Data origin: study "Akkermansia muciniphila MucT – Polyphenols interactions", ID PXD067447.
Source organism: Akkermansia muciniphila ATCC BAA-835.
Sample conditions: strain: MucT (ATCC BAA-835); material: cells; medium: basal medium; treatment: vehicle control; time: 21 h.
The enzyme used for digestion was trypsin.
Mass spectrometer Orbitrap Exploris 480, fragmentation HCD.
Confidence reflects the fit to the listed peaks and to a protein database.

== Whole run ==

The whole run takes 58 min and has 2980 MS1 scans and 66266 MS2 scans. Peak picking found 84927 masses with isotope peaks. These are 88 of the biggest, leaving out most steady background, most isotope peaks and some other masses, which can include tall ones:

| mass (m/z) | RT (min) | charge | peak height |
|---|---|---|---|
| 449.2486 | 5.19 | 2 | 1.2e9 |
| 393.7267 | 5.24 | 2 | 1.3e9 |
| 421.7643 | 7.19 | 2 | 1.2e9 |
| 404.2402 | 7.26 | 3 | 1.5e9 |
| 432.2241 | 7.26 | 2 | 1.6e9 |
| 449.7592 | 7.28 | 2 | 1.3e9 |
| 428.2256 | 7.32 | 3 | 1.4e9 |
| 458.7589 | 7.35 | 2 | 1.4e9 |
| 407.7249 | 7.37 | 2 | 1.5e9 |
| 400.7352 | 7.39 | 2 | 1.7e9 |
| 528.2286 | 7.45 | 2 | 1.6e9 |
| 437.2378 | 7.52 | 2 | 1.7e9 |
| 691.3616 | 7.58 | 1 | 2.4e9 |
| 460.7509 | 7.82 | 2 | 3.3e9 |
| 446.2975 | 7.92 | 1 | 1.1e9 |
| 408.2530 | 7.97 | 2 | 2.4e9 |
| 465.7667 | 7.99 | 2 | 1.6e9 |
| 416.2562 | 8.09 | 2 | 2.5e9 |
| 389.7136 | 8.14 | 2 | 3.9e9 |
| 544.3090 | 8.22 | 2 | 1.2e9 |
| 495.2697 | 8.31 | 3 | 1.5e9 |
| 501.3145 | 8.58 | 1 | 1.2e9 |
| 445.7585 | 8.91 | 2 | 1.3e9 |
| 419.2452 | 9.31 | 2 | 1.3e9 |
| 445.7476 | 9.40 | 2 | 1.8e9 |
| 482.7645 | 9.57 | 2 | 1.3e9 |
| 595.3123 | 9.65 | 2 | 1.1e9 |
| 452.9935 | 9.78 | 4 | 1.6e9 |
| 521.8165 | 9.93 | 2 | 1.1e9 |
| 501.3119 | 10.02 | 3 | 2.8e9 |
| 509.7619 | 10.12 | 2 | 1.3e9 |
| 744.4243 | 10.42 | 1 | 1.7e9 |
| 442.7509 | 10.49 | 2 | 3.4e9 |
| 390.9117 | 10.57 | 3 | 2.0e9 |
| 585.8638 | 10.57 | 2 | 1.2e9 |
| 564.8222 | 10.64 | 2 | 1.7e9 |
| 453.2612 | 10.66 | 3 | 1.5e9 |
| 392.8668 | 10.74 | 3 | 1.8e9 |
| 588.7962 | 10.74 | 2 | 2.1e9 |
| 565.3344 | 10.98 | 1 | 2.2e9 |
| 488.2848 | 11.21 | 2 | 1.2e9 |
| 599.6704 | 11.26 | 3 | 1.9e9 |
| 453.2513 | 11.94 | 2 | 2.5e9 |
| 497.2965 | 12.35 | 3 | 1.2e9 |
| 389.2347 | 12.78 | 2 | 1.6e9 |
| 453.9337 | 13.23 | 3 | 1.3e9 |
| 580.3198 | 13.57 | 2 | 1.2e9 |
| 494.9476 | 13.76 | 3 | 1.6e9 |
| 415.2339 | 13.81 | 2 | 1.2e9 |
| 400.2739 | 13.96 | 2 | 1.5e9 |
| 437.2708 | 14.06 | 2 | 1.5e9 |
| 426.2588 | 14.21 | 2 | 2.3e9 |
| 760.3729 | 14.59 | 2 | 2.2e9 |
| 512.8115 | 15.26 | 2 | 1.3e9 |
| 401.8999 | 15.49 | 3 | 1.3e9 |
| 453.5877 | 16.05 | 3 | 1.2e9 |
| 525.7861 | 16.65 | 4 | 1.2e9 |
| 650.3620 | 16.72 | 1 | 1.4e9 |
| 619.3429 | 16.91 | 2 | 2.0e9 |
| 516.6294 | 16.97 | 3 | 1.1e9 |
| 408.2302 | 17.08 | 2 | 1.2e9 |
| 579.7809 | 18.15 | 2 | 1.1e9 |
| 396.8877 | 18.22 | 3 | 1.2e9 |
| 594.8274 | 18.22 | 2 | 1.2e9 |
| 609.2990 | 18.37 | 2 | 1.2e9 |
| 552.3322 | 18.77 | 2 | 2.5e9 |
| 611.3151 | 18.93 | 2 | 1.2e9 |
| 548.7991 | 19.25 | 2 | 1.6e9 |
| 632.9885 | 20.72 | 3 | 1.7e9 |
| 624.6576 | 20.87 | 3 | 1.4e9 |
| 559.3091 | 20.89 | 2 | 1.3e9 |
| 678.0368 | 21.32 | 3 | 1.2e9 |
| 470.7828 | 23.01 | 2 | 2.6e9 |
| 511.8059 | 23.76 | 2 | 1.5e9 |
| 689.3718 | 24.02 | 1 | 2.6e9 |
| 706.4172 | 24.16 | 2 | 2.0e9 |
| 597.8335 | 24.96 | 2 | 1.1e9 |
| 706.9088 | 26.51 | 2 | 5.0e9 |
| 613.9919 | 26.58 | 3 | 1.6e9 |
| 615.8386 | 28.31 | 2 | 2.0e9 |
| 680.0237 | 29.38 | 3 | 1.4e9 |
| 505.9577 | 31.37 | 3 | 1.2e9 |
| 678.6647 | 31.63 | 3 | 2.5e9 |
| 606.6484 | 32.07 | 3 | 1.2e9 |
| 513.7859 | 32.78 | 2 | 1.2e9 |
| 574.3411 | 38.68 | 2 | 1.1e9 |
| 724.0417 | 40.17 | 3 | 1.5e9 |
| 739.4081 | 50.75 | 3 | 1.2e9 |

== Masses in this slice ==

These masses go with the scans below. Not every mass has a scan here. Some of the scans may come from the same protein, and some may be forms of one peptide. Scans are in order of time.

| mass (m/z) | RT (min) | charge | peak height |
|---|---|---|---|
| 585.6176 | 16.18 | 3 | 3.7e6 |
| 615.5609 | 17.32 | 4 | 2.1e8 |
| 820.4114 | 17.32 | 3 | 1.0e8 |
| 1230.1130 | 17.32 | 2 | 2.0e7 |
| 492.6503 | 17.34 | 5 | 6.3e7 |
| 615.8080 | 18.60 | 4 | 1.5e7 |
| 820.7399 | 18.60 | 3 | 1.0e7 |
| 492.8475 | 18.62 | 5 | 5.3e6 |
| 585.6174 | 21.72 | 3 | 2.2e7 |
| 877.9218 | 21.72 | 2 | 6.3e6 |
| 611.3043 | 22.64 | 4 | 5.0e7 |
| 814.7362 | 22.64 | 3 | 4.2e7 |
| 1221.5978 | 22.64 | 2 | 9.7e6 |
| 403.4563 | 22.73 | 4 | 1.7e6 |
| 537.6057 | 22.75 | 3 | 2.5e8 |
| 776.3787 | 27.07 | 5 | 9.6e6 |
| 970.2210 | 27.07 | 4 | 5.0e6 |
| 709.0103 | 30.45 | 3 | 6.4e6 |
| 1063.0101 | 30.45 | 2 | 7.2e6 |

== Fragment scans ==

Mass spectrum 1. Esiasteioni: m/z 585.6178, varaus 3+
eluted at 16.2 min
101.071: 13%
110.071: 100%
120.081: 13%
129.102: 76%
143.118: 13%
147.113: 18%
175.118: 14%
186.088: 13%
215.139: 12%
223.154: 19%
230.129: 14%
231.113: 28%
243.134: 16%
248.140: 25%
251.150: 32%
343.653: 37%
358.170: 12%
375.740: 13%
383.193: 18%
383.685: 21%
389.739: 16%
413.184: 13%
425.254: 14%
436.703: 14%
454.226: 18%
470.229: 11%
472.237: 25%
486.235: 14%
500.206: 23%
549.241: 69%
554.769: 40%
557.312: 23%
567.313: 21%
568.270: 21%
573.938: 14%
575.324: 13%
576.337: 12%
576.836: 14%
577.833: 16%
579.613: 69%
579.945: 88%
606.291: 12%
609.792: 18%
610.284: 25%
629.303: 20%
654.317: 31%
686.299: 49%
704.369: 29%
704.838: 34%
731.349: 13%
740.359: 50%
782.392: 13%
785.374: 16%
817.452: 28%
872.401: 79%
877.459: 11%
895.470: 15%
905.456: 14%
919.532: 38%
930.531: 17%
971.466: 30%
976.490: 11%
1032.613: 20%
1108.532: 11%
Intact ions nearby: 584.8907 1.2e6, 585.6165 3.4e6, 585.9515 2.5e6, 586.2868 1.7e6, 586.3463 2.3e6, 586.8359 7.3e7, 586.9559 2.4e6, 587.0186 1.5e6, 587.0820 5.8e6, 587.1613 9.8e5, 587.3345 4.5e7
Interpreted peaks: y1 +R (175.12), y5 (549.24), y6 +H (686.30), y6^2+ (343.65), y7 +V (785.37), y8 +S (872.40), y8^2+ (436.70), y9 +V (971.47), y9^2+ (486.24), y10 +H (1108.53), y10^2+ (554.77), y12^2+ +AQ (654.32), y13^2+ +T (704.84), y13^3+ (470.23), y14^2+ +A (740.36), y11-18^2+ (609.79), y11-17^2+ (610.28), y14-18^2+ (731.35), b6-18 (629.30), b7-18^2+ (383.69), a1 (101.07), a2 (248.14), precursor-18^3+ (579.61), precursor-17^3+ (579.95), immonium H (110.07), immonium F (120.08)
Best hit: QFATAQHVSVHGYN(-17.03)GR
Estimated probability: 70%
Alternative assignments: none of these - 30%

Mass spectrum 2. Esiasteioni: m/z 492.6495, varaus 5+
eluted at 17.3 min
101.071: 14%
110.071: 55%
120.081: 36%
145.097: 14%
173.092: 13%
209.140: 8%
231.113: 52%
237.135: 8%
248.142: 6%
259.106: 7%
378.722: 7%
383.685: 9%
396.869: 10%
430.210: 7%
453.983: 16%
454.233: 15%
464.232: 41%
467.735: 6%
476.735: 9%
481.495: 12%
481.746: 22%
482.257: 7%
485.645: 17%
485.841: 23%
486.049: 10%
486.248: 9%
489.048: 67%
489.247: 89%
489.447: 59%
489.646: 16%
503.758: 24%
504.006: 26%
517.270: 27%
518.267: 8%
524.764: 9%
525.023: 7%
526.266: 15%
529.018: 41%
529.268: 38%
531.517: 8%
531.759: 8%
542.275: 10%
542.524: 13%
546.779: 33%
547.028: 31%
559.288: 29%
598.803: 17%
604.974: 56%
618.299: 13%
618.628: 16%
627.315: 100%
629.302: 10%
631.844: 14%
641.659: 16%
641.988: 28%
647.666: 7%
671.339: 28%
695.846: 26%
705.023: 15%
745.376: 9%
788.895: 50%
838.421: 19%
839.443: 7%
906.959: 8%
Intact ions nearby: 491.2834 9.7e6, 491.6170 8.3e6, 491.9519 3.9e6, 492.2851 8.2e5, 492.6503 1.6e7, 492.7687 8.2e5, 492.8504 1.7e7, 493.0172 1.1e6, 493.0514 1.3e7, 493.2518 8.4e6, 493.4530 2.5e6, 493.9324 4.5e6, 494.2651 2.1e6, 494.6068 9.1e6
Interpreted peaks: y9^2+ (517.27), y10^2+ +Y (598.80), y11^2+ +G (627.32), y12^2+ +H (695.85), y12^3+ (464.23), y13^2+ +V (745.38), y14^2+ +S (788.90), y14^3+ (526.27), y15^2+ +V (838.42), y15^3+ (559.29), y16^2+ +H (906.96), y16^3+ (604.97), y17^3+ +Q (647.67), y18^3+ +A (671.34), y19^3+ +T (705.02), b2-17 (259.11), b4-18 (430.21), b6-18 (629.30), b7-18^2+ (383.69), b9-18^2+ (476.74), a1 (101.07), a2 (248.14), precursor-18^5+ (489.05), precursor-17^5+ (489.25), internal AT-28 (145.10), internal AT (173.09), internal HV-28 (209.14), internal HV (237.14), immonium H (110.07), immonium F (120.08), precursor-17^5+ 13C (489.45), precursor-17^5+ 13C2 (489.65)
Best hit: QFATAQHVSVHGYNGRETLTSR
Estimated probability: 99%
Alternative assignments: none in contention

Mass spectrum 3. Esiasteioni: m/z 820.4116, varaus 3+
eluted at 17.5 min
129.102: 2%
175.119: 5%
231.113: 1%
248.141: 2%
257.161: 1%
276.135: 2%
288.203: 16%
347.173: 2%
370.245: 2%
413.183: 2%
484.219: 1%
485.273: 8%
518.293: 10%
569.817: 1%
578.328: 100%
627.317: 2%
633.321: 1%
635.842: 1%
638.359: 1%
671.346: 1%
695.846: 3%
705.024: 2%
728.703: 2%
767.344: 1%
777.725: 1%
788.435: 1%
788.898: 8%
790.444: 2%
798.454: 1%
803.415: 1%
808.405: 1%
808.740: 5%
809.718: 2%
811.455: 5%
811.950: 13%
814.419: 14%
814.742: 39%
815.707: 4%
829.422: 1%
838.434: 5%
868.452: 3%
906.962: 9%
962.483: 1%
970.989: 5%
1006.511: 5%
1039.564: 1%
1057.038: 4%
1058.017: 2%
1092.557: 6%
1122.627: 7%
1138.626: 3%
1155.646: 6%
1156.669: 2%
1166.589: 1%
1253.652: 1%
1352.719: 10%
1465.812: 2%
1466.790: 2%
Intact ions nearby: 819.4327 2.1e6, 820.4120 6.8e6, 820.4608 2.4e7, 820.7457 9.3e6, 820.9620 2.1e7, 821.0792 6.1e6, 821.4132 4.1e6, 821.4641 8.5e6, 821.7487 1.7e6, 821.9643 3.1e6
The same neutral mass as scan 2, in a different charge state and at about the same time. Recurring here: scan 2's y11^2+, y12^2+, y14^2+, y15^2+, y16^2+ and y19^3+.
Interpreted peaks: y1 +R (175.12), y11^2+ (627.32), y12^2+ +H (695.85), y14^2+ +SV (788.90), y15^2+ +V (838.43), y16^2+ +H (906.96), y17^2+ +Q (970.99), y18^2+ +A (1006.51), y19^2+ +T (1057.04), y19^3+ (705.02), y20^2+ +A (1092.56), y20^3+ (728.70), y21^3+ +F (777.73), b2 +QF (276.14), b3 +A (347.17), y15-18^2+ (829.42), y17-17^2+ (962.48), b7-17 (767.34), a2 (248.14), precursor-17^3+ (814.74)
Best hit: QFATAQHVSVHGYNGRETLTSR
Estimated probability: 90%
Alternative assignments: none in contention
Probable second peptide in the scan: AGKIDPVIGRDTEIR/2 at m/z 820.46, with b3 (257.16), y2 (288.20), b4 (370.25), b5 (485.27), y4 (518.29), y5 (633.32), b11 (1122.63), y10 (1155.65), b13 (1352.72), b14 (1465.81)

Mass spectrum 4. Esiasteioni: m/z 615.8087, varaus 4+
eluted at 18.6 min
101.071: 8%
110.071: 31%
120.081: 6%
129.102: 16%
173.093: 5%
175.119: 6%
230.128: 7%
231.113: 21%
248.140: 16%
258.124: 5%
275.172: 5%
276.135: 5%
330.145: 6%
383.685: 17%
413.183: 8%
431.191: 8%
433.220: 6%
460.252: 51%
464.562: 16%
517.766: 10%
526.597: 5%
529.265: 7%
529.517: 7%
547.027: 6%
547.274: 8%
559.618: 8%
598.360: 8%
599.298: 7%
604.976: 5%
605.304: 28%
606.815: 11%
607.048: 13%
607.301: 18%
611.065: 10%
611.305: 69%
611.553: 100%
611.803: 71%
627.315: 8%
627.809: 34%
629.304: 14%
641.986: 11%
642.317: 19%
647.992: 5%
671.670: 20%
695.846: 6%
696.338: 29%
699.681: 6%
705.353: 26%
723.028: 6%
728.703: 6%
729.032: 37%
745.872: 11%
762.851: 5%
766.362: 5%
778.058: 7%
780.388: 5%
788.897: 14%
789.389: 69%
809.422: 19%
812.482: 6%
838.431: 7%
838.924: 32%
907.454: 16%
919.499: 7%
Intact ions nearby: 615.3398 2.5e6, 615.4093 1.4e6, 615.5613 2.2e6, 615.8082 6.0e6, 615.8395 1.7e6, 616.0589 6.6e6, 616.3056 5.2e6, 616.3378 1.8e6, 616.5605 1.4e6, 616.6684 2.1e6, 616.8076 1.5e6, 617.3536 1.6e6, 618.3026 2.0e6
Relative to scan 3, this peptide measures about 0.99 Da heavier. Recurring here: scan 3's b2 and y1. Moved by the same mass, divided by the ion's charge: scan 3's y11^2+ to 627.81, y12^2+ to 696.34, y14^2+ to 789.39, y15^2+ to 838.92, y16^2+ to 907.45.
Interpreted peaks: y1 +R (175.12), y8 (919.50), y8^2+ (460.25), y9^2+ +N(+0.98) (517.77), y10^2+ +Y (599.30), y11^2+ +G (627.81), y12^2+ +H (696.34), y12^3+ (464.56), y13^2+ +V (745.87), y14^2+ +S (789.39), y14^3+ (526.60), y15^2+ +V (838.92), y15^3+ (559.62), y16^2+ +H (907.45), y16^3+ (605.30), y17^3+ +Q (647.99), y18^3+ +A (671.67), y19^3+ +T (705.35), y19^4+ (529.27), y20^3+ +A (729.03), y20^4+ (547.03), y21^3+ +F (778.06), b2 +QF (276.14), y14-18^2+ (780.39), b2-18 (258.12), b3-17 (330.15), b4-17 (431.19), b6-18 (629.30), b7-18 (766.36), b7-18^2+ (383.69), b8-18^2+ (433.22), b14-17^2+ (762.85), a1 (101.07), a2 (248.14), precursor-18^4+ (611.31), precursor-17^4+ (611.55), internal AT (173.09), immonium H (110.07), immonium F (120.08), y19^4+ 13C (529.52), y20^4+ 13C (547.27), precursor-17^4+ 13C (611.80)
Best hit: QFATAQHVSVHGYN(+0.98)GRETLTSR
Estimated probability: 99%
Alternative assignments: none in contention

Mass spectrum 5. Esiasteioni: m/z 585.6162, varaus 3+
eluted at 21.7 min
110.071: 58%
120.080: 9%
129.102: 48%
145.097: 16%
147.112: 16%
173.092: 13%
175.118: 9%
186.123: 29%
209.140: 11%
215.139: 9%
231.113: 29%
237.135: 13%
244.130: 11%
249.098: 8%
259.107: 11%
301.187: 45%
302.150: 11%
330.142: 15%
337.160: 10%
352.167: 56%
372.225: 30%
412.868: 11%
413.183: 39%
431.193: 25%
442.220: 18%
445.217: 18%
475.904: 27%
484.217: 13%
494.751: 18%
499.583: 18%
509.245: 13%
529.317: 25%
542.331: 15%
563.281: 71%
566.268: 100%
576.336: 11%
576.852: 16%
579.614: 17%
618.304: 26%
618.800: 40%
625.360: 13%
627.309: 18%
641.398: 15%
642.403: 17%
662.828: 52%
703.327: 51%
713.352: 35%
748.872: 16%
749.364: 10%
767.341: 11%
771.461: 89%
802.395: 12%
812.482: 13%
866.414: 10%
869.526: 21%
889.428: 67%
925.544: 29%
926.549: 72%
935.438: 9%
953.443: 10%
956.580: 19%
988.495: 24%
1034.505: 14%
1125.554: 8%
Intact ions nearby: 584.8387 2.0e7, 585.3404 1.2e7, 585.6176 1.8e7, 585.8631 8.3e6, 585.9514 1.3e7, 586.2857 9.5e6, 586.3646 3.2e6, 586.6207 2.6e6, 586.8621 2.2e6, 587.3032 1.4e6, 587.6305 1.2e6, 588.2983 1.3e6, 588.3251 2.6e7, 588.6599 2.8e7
Interpreted peaks: y1 +R (175.12), y4 +YNG (509.25), y5 +G (566.27), y6 +H (703.33), y6^2+ (352.17), y7 +V (802.40), y8 +S (889.43), y8^2+ (445.22), y9 +V (988.50), y9^2+ (494.75), y10 +H (1125.55), y10^2+ (563.28), y11^2+ +Q (627.31), y12^2+ +A (662.83), y13^2+ +T (713.35), y13^3+ (475.90), y14^2+ +A (748.87), y14^3+ (499.58), b2 +(-17.03)-QF (259.11), b3 +A (330.14), b4 +T (431.19), b7 +AQH (767.34), b8 +V (866.41), b9 +S (953.44), y11-18^2+ (618.30), y11-17^2+ (618.80), b4-18 (413.18), b5-18 (484.22), b9-18 (935.44), b10-18 (1034.51), a2 (231.11), a3 (302.15), precursor-18^3+ (579.61), internal AT-28 (145.10), internal AT (173.09), internal HV-28 (209.14), internal HV (237.14), internal AQH (337.16), immonium H (110.07), immonium F (120.08)
Best hit: (-17.03)-QFATAQHVSVHGYNGR
Estimated probability: 99%
Alternative assignments: none in contention
Probable second peptide in the scan: SGVGGGLVAVAPGK/2 at m/z 584.84, with y1 (147.11), b3 (244.13), y3 (301.19), y4 (372.23), y6 (542.33), y7 (641.40), y11 (925.54)

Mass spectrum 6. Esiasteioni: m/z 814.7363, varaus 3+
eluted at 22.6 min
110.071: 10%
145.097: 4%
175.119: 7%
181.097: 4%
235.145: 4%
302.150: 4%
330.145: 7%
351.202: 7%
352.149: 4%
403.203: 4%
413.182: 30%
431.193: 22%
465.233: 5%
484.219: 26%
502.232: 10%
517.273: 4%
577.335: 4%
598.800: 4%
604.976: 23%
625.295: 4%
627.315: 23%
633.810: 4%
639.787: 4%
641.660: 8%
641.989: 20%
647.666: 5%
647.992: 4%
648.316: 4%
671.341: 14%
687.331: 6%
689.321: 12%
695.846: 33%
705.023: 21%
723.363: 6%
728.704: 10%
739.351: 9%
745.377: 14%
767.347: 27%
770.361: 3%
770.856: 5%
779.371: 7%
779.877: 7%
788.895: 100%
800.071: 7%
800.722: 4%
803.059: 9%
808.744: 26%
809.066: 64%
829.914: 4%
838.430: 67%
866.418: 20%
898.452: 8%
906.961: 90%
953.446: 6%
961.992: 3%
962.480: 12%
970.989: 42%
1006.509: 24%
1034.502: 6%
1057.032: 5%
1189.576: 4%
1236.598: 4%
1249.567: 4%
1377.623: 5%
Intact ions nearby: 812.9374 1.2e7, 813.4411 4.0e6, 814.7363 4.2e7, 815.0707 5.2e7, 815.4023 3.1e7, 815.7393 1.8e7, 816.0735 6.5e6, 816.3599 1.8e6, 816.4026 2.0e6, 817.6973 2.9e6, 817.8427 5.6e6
Against scan 2, this peptide measures about 17.02 Da lighter. Shared peaks include scan 2's y10^2+, y11^2+, y12^2+, y13^2+, y14^2+, y15^2+, y16^2+ and y19^3+.
Interpreted peaks: y1 +R (175.12), y5 (577.34), y9^2+ (517.27), y10^2+ +Y (598.80), y11^2+ +G (627.32), y12^2+ +H (695.85), y13^2+ +V (745.38), y14^2+ +S (788.90), y15^2+ +V (838.43), y16^2+ +H (906.96), y17^2+ +Q (970.99), y18^2+ +A (1006.51), y19^2+ +T (1057.03), y19^3+ (705.02), y20^3+ +A (728.70), b3 +(-17.03)-QFA (330.15), b4 +T (431.19), b5 +A (502.23), b7 +QH (767.35), b8 +V (866.42), b9 +S (953.45), b11 +VH (1189.58), y11-17 (1236.60), y12-17^2+ (687.33), y15-17^2+ (829.91), y16-17^2+ (898.45), y17-18^2+ (961.99), y17-17^2+ (962.48), b4-18 (413.18), b5-18 (484.22), b10-18 (1034.50), a3 (302.15), a7 (739.35), precursor-17^3+ (809.07), immonium H (110.07)
Best hit: (-17.03)-QFATAQHVSVHGYNGRETLTSR
Estimated probability: 99%
Alternative assignments: none in contention

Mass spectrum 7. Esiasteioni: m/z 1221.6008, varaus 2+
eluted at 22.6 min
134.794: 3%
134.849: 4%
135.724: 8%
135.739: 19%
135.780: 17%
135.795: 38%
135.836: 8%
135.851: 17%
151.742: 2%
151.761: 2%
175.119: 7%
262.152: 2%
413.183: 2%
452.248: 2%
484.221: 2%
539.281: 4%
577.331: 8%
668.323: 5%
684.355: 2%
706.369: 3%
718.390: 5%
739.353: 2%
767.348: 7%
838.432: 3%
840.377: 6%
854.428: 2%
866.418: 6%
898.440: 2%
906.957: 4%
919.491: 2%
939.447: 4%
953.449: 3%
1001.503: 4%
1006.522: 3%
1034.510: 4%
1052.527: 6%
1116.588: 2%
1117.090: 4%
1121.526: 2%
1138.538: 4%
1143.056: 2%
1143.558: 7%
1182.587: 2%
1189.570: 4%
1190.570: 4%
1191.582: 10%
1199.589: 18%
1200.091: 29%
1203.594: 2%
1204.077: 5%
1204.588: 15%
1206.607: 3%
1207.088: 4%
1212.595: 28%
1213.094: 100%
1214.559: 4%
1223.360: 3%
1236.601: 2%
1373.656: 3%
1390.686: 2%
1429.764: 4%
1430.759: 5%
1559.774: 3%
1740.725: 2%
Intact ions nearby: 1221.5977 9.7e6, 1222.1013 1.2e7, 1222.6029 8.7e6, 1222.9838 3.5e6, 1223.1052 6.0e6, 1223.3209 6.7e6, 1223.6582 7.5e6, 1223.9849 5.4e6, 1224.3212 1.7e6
The same neutral mass as scan 6, at another charge and at about the same time. Recurring here: scan 6's b7, b8, b9, b11, y1, y5, y15^2+ and y16^2+.
Interpreted peaks: y1 +R (175.12), y2 +S (262.15), y5 +TLT (577.33), y6 +E (706.37), y8 +GR (919.49), y12 (1390.69), y15^2+ +VSV (838.43), y16^2+ +H (906.96), b7 (767.35), b8 +V (866.42), b9 +S (953.45), b10 +V (1052.53), b11 +H (1189.57), y11-17 (1236.60), y12-17 (1373.66), y14-17 (1559.77), y16-17^2+ (898.44), b4-18 (413.18), b5-18 (484.22), b10-18 (1034.51), a7 (739.35), precursor-18^2+ (1212.60), precursor-17^2+ (1213.09), b11 13C (1190.57)
Best hit: (-17.03)-QFATAQHVSVHGYNGRETLTSR
Estimated probability: 99%
Alternative assignments: none in contention

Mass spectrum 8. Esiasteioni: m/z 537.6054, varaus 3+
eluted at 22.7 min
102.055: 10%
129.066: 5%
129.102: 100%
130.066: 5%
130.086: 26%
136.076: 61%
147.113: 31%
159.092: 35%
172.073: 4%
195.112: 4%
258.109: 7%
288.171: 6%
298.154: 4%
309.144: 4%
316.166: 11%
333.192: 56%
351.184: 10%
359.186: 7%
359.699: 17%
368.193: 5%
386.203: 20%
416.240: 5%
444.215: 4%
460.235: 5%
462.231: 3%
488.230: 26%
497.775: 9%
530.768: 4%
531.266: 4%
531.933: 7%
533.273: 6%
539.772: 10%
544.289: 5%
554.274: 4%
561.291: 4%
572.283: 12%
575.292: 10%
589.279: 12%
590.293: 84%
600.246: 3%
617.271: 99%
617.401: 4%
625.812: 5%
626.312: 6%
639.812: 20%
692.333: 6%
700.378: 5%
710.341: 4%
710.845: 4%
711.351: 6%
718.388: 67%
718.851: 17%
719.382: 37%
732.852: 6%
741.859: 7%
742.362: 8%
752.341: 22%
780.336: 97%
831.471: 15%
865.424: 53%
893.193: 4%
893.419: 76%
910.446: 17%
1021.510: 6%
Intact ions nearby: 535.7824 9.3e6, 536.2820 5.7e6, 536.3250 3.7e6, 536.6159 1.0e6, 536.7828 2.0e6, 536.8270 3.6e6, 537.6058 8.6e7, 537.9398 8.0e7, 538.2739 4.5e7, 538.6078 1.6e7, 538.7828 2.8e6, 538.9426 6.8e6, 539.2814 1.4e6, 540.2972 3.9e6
Interpreted peaks: y1 +K (147.11), y2 +W (333.19), y3 +E (462.23), y4 +A (533.27), y5 +G (590.29), y6 +K (718.39), y6^2+ (359.70), y7 +I (831.47), y7^2+ (416.24), y8^2+ +Y (497.78), y11^2+ +MEE (692.33), b3 +RAM (359.19), b4 +E (488.23), b5 +E (617.27), b6 +Y (780.34), b7 +I (893.42), b8 +K (1021.51), b9^2+ +G (539.77), b10^2+ +A (575.29), b11^2+ +E (639.81), b12^2+ +W (732.85), y1-18 (129.10), y1-17 (130.09), y2-17 (316.17), y5-18 (572.28), y6-18 (700.38), y6-17^2+ (351.18), y12-18^2+ (718.85), b5-17 (600.25), b9-18^2+ (530.77), a4 (460.24), a5 (589.28), a6 (752.34), a7 (865.42), precursor-17^3+ (531.93), internal GA (129.07), internal GAE (258.11), internal KGAE (386.20), immonium E (102.06), immonium Y (136.08), immonium W (159.09), b9-18^2+ 13C (531.27)
Best hit: RAMEEYIKGAEWK
Estimated probability: 99%
Alternative assignments: none in contention

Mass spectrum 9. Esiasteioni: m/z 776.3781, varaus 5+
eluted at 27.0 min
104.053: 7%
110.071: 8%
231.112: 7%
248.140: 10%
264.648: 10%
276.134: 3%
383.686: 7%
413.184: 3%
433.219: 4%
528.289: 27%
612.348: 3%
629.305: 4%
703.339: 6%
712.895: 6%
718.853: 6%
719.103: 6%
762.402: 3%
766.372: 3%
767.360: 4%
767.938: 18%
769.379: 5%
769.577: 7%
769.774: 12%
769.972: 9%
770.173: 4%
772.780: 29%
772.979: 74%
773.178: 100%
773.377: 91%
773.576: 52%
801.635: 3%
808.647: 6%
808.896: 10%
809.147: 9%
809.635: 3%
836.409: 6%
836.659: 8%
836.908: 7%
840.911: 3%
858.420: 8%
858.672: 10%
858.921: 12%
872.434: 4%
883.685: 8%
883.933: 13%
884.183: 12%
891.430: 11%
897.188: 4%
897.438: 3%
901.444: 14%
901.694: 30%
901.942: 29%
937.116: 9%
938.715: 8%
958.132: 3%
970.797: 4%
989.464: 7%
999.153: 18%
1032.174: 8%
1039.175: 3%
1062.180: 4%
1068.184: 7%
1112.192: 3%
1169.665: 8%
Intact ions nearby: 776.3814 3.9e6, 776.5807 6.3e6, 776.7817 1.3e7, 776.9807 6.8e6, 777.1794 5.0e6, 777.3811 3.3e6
Compared with scan 2, the neutral mass is about 1418.64 Da heavier. Shifted by that mass, divided by the ion's charge: that scan's y12^3+ to 937.12 (y25^3+ here), y14^3+ to 999.15 (y27^3+ here), y15^3+ to 1032.17 (y28^3+ here).
Interpreted peaks: y5 (528.29), y5^2+ (264.65), y9 (989.46), y15^2+ (840.91), y16^2+ +T (891.43), y23^3+ (872.43), y25^3+ +HG (937.12), y27^3+ +SV (999.15), y28^3+ +V (1032.17), b2 +QF (276.13), b6-18 (629.31), b7-18 (766.37), b7-17 (767.36), b7-18^2+ (383.69), b8-18^2+ (433.22), a2 (248.14), precursor-18^5+ (772.78), precursor-17^5+ (772.98), immonium M (104.05), immonium H (110.07), precursor-17^5+ 13C (773.18), precursor-17^5+ 13C2 (773.38), precursor-17^5+ 13C3 (773.58)
Best hit: QFATAQHVSVHGYNGRETLTSRVYADWGSMPANAR
Estimated probability: 90%
Alternative assignments: none in contention

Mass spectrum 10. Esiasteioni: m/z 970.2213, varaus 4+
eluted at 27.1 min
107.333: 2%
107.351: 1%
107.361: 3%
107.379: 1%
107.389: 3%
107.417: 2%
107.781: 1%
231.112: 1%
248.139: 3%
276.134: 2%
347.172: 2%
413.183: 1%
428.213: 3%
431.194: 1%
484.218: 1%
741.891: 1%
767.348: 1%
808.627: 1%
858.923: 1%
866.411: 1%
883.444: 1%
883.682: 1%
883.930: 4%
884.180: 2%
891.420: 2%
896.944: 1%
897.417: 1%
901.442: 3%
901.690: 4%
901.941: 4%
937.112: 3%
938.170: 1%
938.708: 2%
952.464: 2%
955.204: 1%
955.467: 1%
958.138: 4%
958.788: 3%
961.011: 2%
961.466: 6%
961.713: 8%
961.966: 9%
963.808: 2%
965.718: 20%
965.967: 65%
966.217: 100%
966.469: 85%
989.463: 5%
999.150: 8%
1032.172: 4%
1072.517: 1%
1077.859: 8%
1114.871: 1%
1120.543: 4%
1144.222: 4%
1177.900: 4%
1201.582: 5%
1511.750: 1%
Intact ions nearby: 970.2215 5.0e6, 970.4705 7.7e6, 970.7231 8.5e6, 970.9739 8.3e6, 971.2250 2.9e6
Same neutral mass as scan 9, at another charge and at about the same time. Recurring here: scan 9's b2, y9, y16^2+, y25^3+, y27^3+ and y28^3+.
Interpreted peaks: y9 (989.46), y16^2+ (891.42), y25^3+ (937.11), y27^3+ +SV (999.15), y28^3+ +V (1032.17), y29^3+ +H (1077.86), y30^3+ +Q (1120.54), y31^3+ +A (1144.22), y32^3+ +T (1177.90), y32^4+ (883.68), y33^3+ +A (1201.58), y33^4+ (901.44), b2 +QF (276.13), b3 +A (347.17), b8 (883.44), b26^3+ (963.81), b4-17 (431.19), b7-17 (767.35), b8-17 (866.41), b9-18 (952.46), a2 (248.14), precursor-18^4+ (965.72), precursor-17^4+ (965.97), y32^4+ 13C (883.93), y32^4+ 13C2 (884.18), y33^4+ 13C (901.69), y33^4+ 13C2 (901.94), precursor-17^4+ 13C (966.22), precursor-17^4+ 13C2 (966.47)
Best hit: QFATAQHVSVHGYNGRETLTSRVYADWGSMPANAR
Estimated probability: 90%
Alternative assignments: none in contention

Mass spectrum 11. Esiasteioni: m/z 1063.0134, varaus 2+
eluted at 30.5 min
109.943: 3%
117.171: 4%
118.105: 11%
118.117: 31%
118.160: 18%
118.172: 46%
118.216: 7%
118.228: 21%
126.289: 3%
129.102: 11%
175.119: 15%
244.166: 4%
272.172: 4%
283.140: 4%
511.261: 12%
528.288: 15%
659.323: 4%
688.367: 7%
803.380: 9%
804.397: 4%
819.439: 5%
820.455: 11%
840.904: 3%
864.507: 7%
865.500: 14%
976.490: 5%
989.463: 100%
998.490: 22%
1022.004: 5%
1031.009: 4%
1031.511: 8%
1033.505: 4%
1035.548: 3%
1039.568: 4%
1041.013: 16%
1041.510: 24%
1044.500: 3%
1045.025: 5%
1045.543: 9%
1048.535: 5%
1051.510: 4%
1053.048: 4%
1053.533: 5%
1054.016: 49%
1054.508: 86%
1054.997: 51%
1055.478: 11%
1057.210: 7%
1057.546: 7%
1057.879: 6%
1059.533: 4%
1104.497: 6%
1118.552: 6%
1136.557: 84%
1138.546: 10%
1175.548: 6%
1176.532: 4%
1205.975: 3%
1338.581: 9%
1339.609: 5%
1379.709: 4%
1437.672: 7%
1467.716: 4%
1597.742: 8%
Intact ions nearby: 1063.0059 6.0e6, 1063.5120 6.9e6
Relative to scan 9, this peptide measures about 1752.84 Da lighter. Shared peaks include that scan's y5, y9 and y15^2+.
Interpreted peaks: y1 +R (175.12), y5 (528.29), y6 +M (659.32), y8 +GS (803.38), y9 +W (989.46), y10 +D (1104.50), y11 +A (1175.55), y12 +Y (1338.58), y13 +V (1437.67), y15^2+ +SR (840.90), y18^2+ +TLT (998.49), b6 (688.37), b9^2+ +VYA (511.26), b10 +D (1136.56), b14 (1597.74), b10-18 (1118.55), precursor-18^2+ (1054.02), precursor-17^2+ (1054.51), internal PAN (283.14)
Best hit: ETLTSRVYADWGSMPANAR
Estimated probability: 99%
Alternative assignments: none in contention

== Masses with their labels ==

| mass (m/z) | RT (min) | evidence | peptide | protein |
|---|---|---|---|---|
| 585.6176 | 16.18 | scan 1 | QFATAQHVSVHGYN(-17.03)GR (uncertain) | Uncharacterized protein (B2UM31), if the peptide is right |
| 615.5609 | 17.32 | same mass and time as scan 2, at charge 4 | QFATAQHVSVHGYNGRETLTSR | Uncharacterized protein (B2UM31) |
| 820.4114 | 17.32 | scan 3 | QFATAQHVSVHGYNGRETLTSR | Uncharacterized protein (B2UM31) |
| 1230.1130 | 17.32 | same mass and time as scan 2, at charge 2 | QFATAQHVSVHGYNGRETLTSR | Uncharacterized protein (B2UM31) |
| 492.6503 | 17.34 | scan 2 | QFATAQHVSVHGYNGRETLTSR | Uncharacterized protein (B2UM31) |
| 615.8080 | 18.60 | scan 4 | QFATAQHVSVHGYN(+0.98)GRETLTSR | Uncharacterized protein (B2UM31) |
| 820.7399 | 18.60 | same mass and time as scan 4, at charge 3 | QFATAQHVSVHGYN(+0.98)GRETLTSR | Uncharacterized protein (B2UM31) |
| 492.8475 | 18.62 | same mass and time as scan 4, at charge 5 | QFATAQHVSVHGYN(+0.98)GRETLTSR | Uncharacterized protein (B2UM31) |
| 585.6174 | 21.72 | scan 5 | (-17.03)-QFATAQHVSVHGYNGR | Uncharacterized protein (B2UM31) |
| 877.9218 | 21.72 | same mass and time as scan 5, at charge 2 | (-17.03)-QFATAQHVSVHGYNGR | Uncharacterized protein (B2UM31) |
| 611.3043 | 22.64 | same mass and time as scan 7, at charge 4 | (-17.03)-QFATAQHVSVHGYNGRETLTSR | Uncharacterized protein (B2UM31) |
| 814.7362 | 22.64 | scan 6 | (-17.03)-QFATAQHVSVHGYNGRETLTSR | Uncharacterized protein (B2UM31) |
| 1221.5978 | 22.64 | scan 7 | (-17.03)-QFATAQHVSVHGYNGRETLTSR | Uncharacterized protein (B2UM31) |
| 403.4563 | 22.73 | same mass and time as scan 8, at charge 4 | RAMEEYIKGAEWK | Uncharacterized protein (B2UM31) |
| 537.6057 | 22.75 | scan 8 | RAMEEYIKGAEWK | Uncharacterized protein (B2UM31) |
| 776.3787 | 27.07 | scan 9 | QFATAQHVSVHGYNGRETLTSRVYADWGSMPANAR | Uncharacterized protein (B2UM31) |
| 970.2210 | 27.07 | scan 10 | QFATAQHVSVHGYNGRETLTSRVYADWGSMPANAR | Uncharacterized protein (B2UM31) |
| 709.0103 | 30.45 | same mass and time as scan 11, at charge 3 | ETLTSRVYADWGSMPANAR | Uncharacterized protein (B2UM31) |
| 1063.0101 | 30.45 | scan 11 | ETLTSRVYADWGSMPANAR | Uncharacterized protein (B2UM31) |

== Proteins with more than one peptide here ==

- Scans 2, 3, 4, 5, 6, 7, 8, 9, 10 and 11: 5 peptides of Uncharacterized protein (Amuc_1656, B2UM31). These scans cover residues 52-99 of its 263 residues. Scan 1 may belong here too.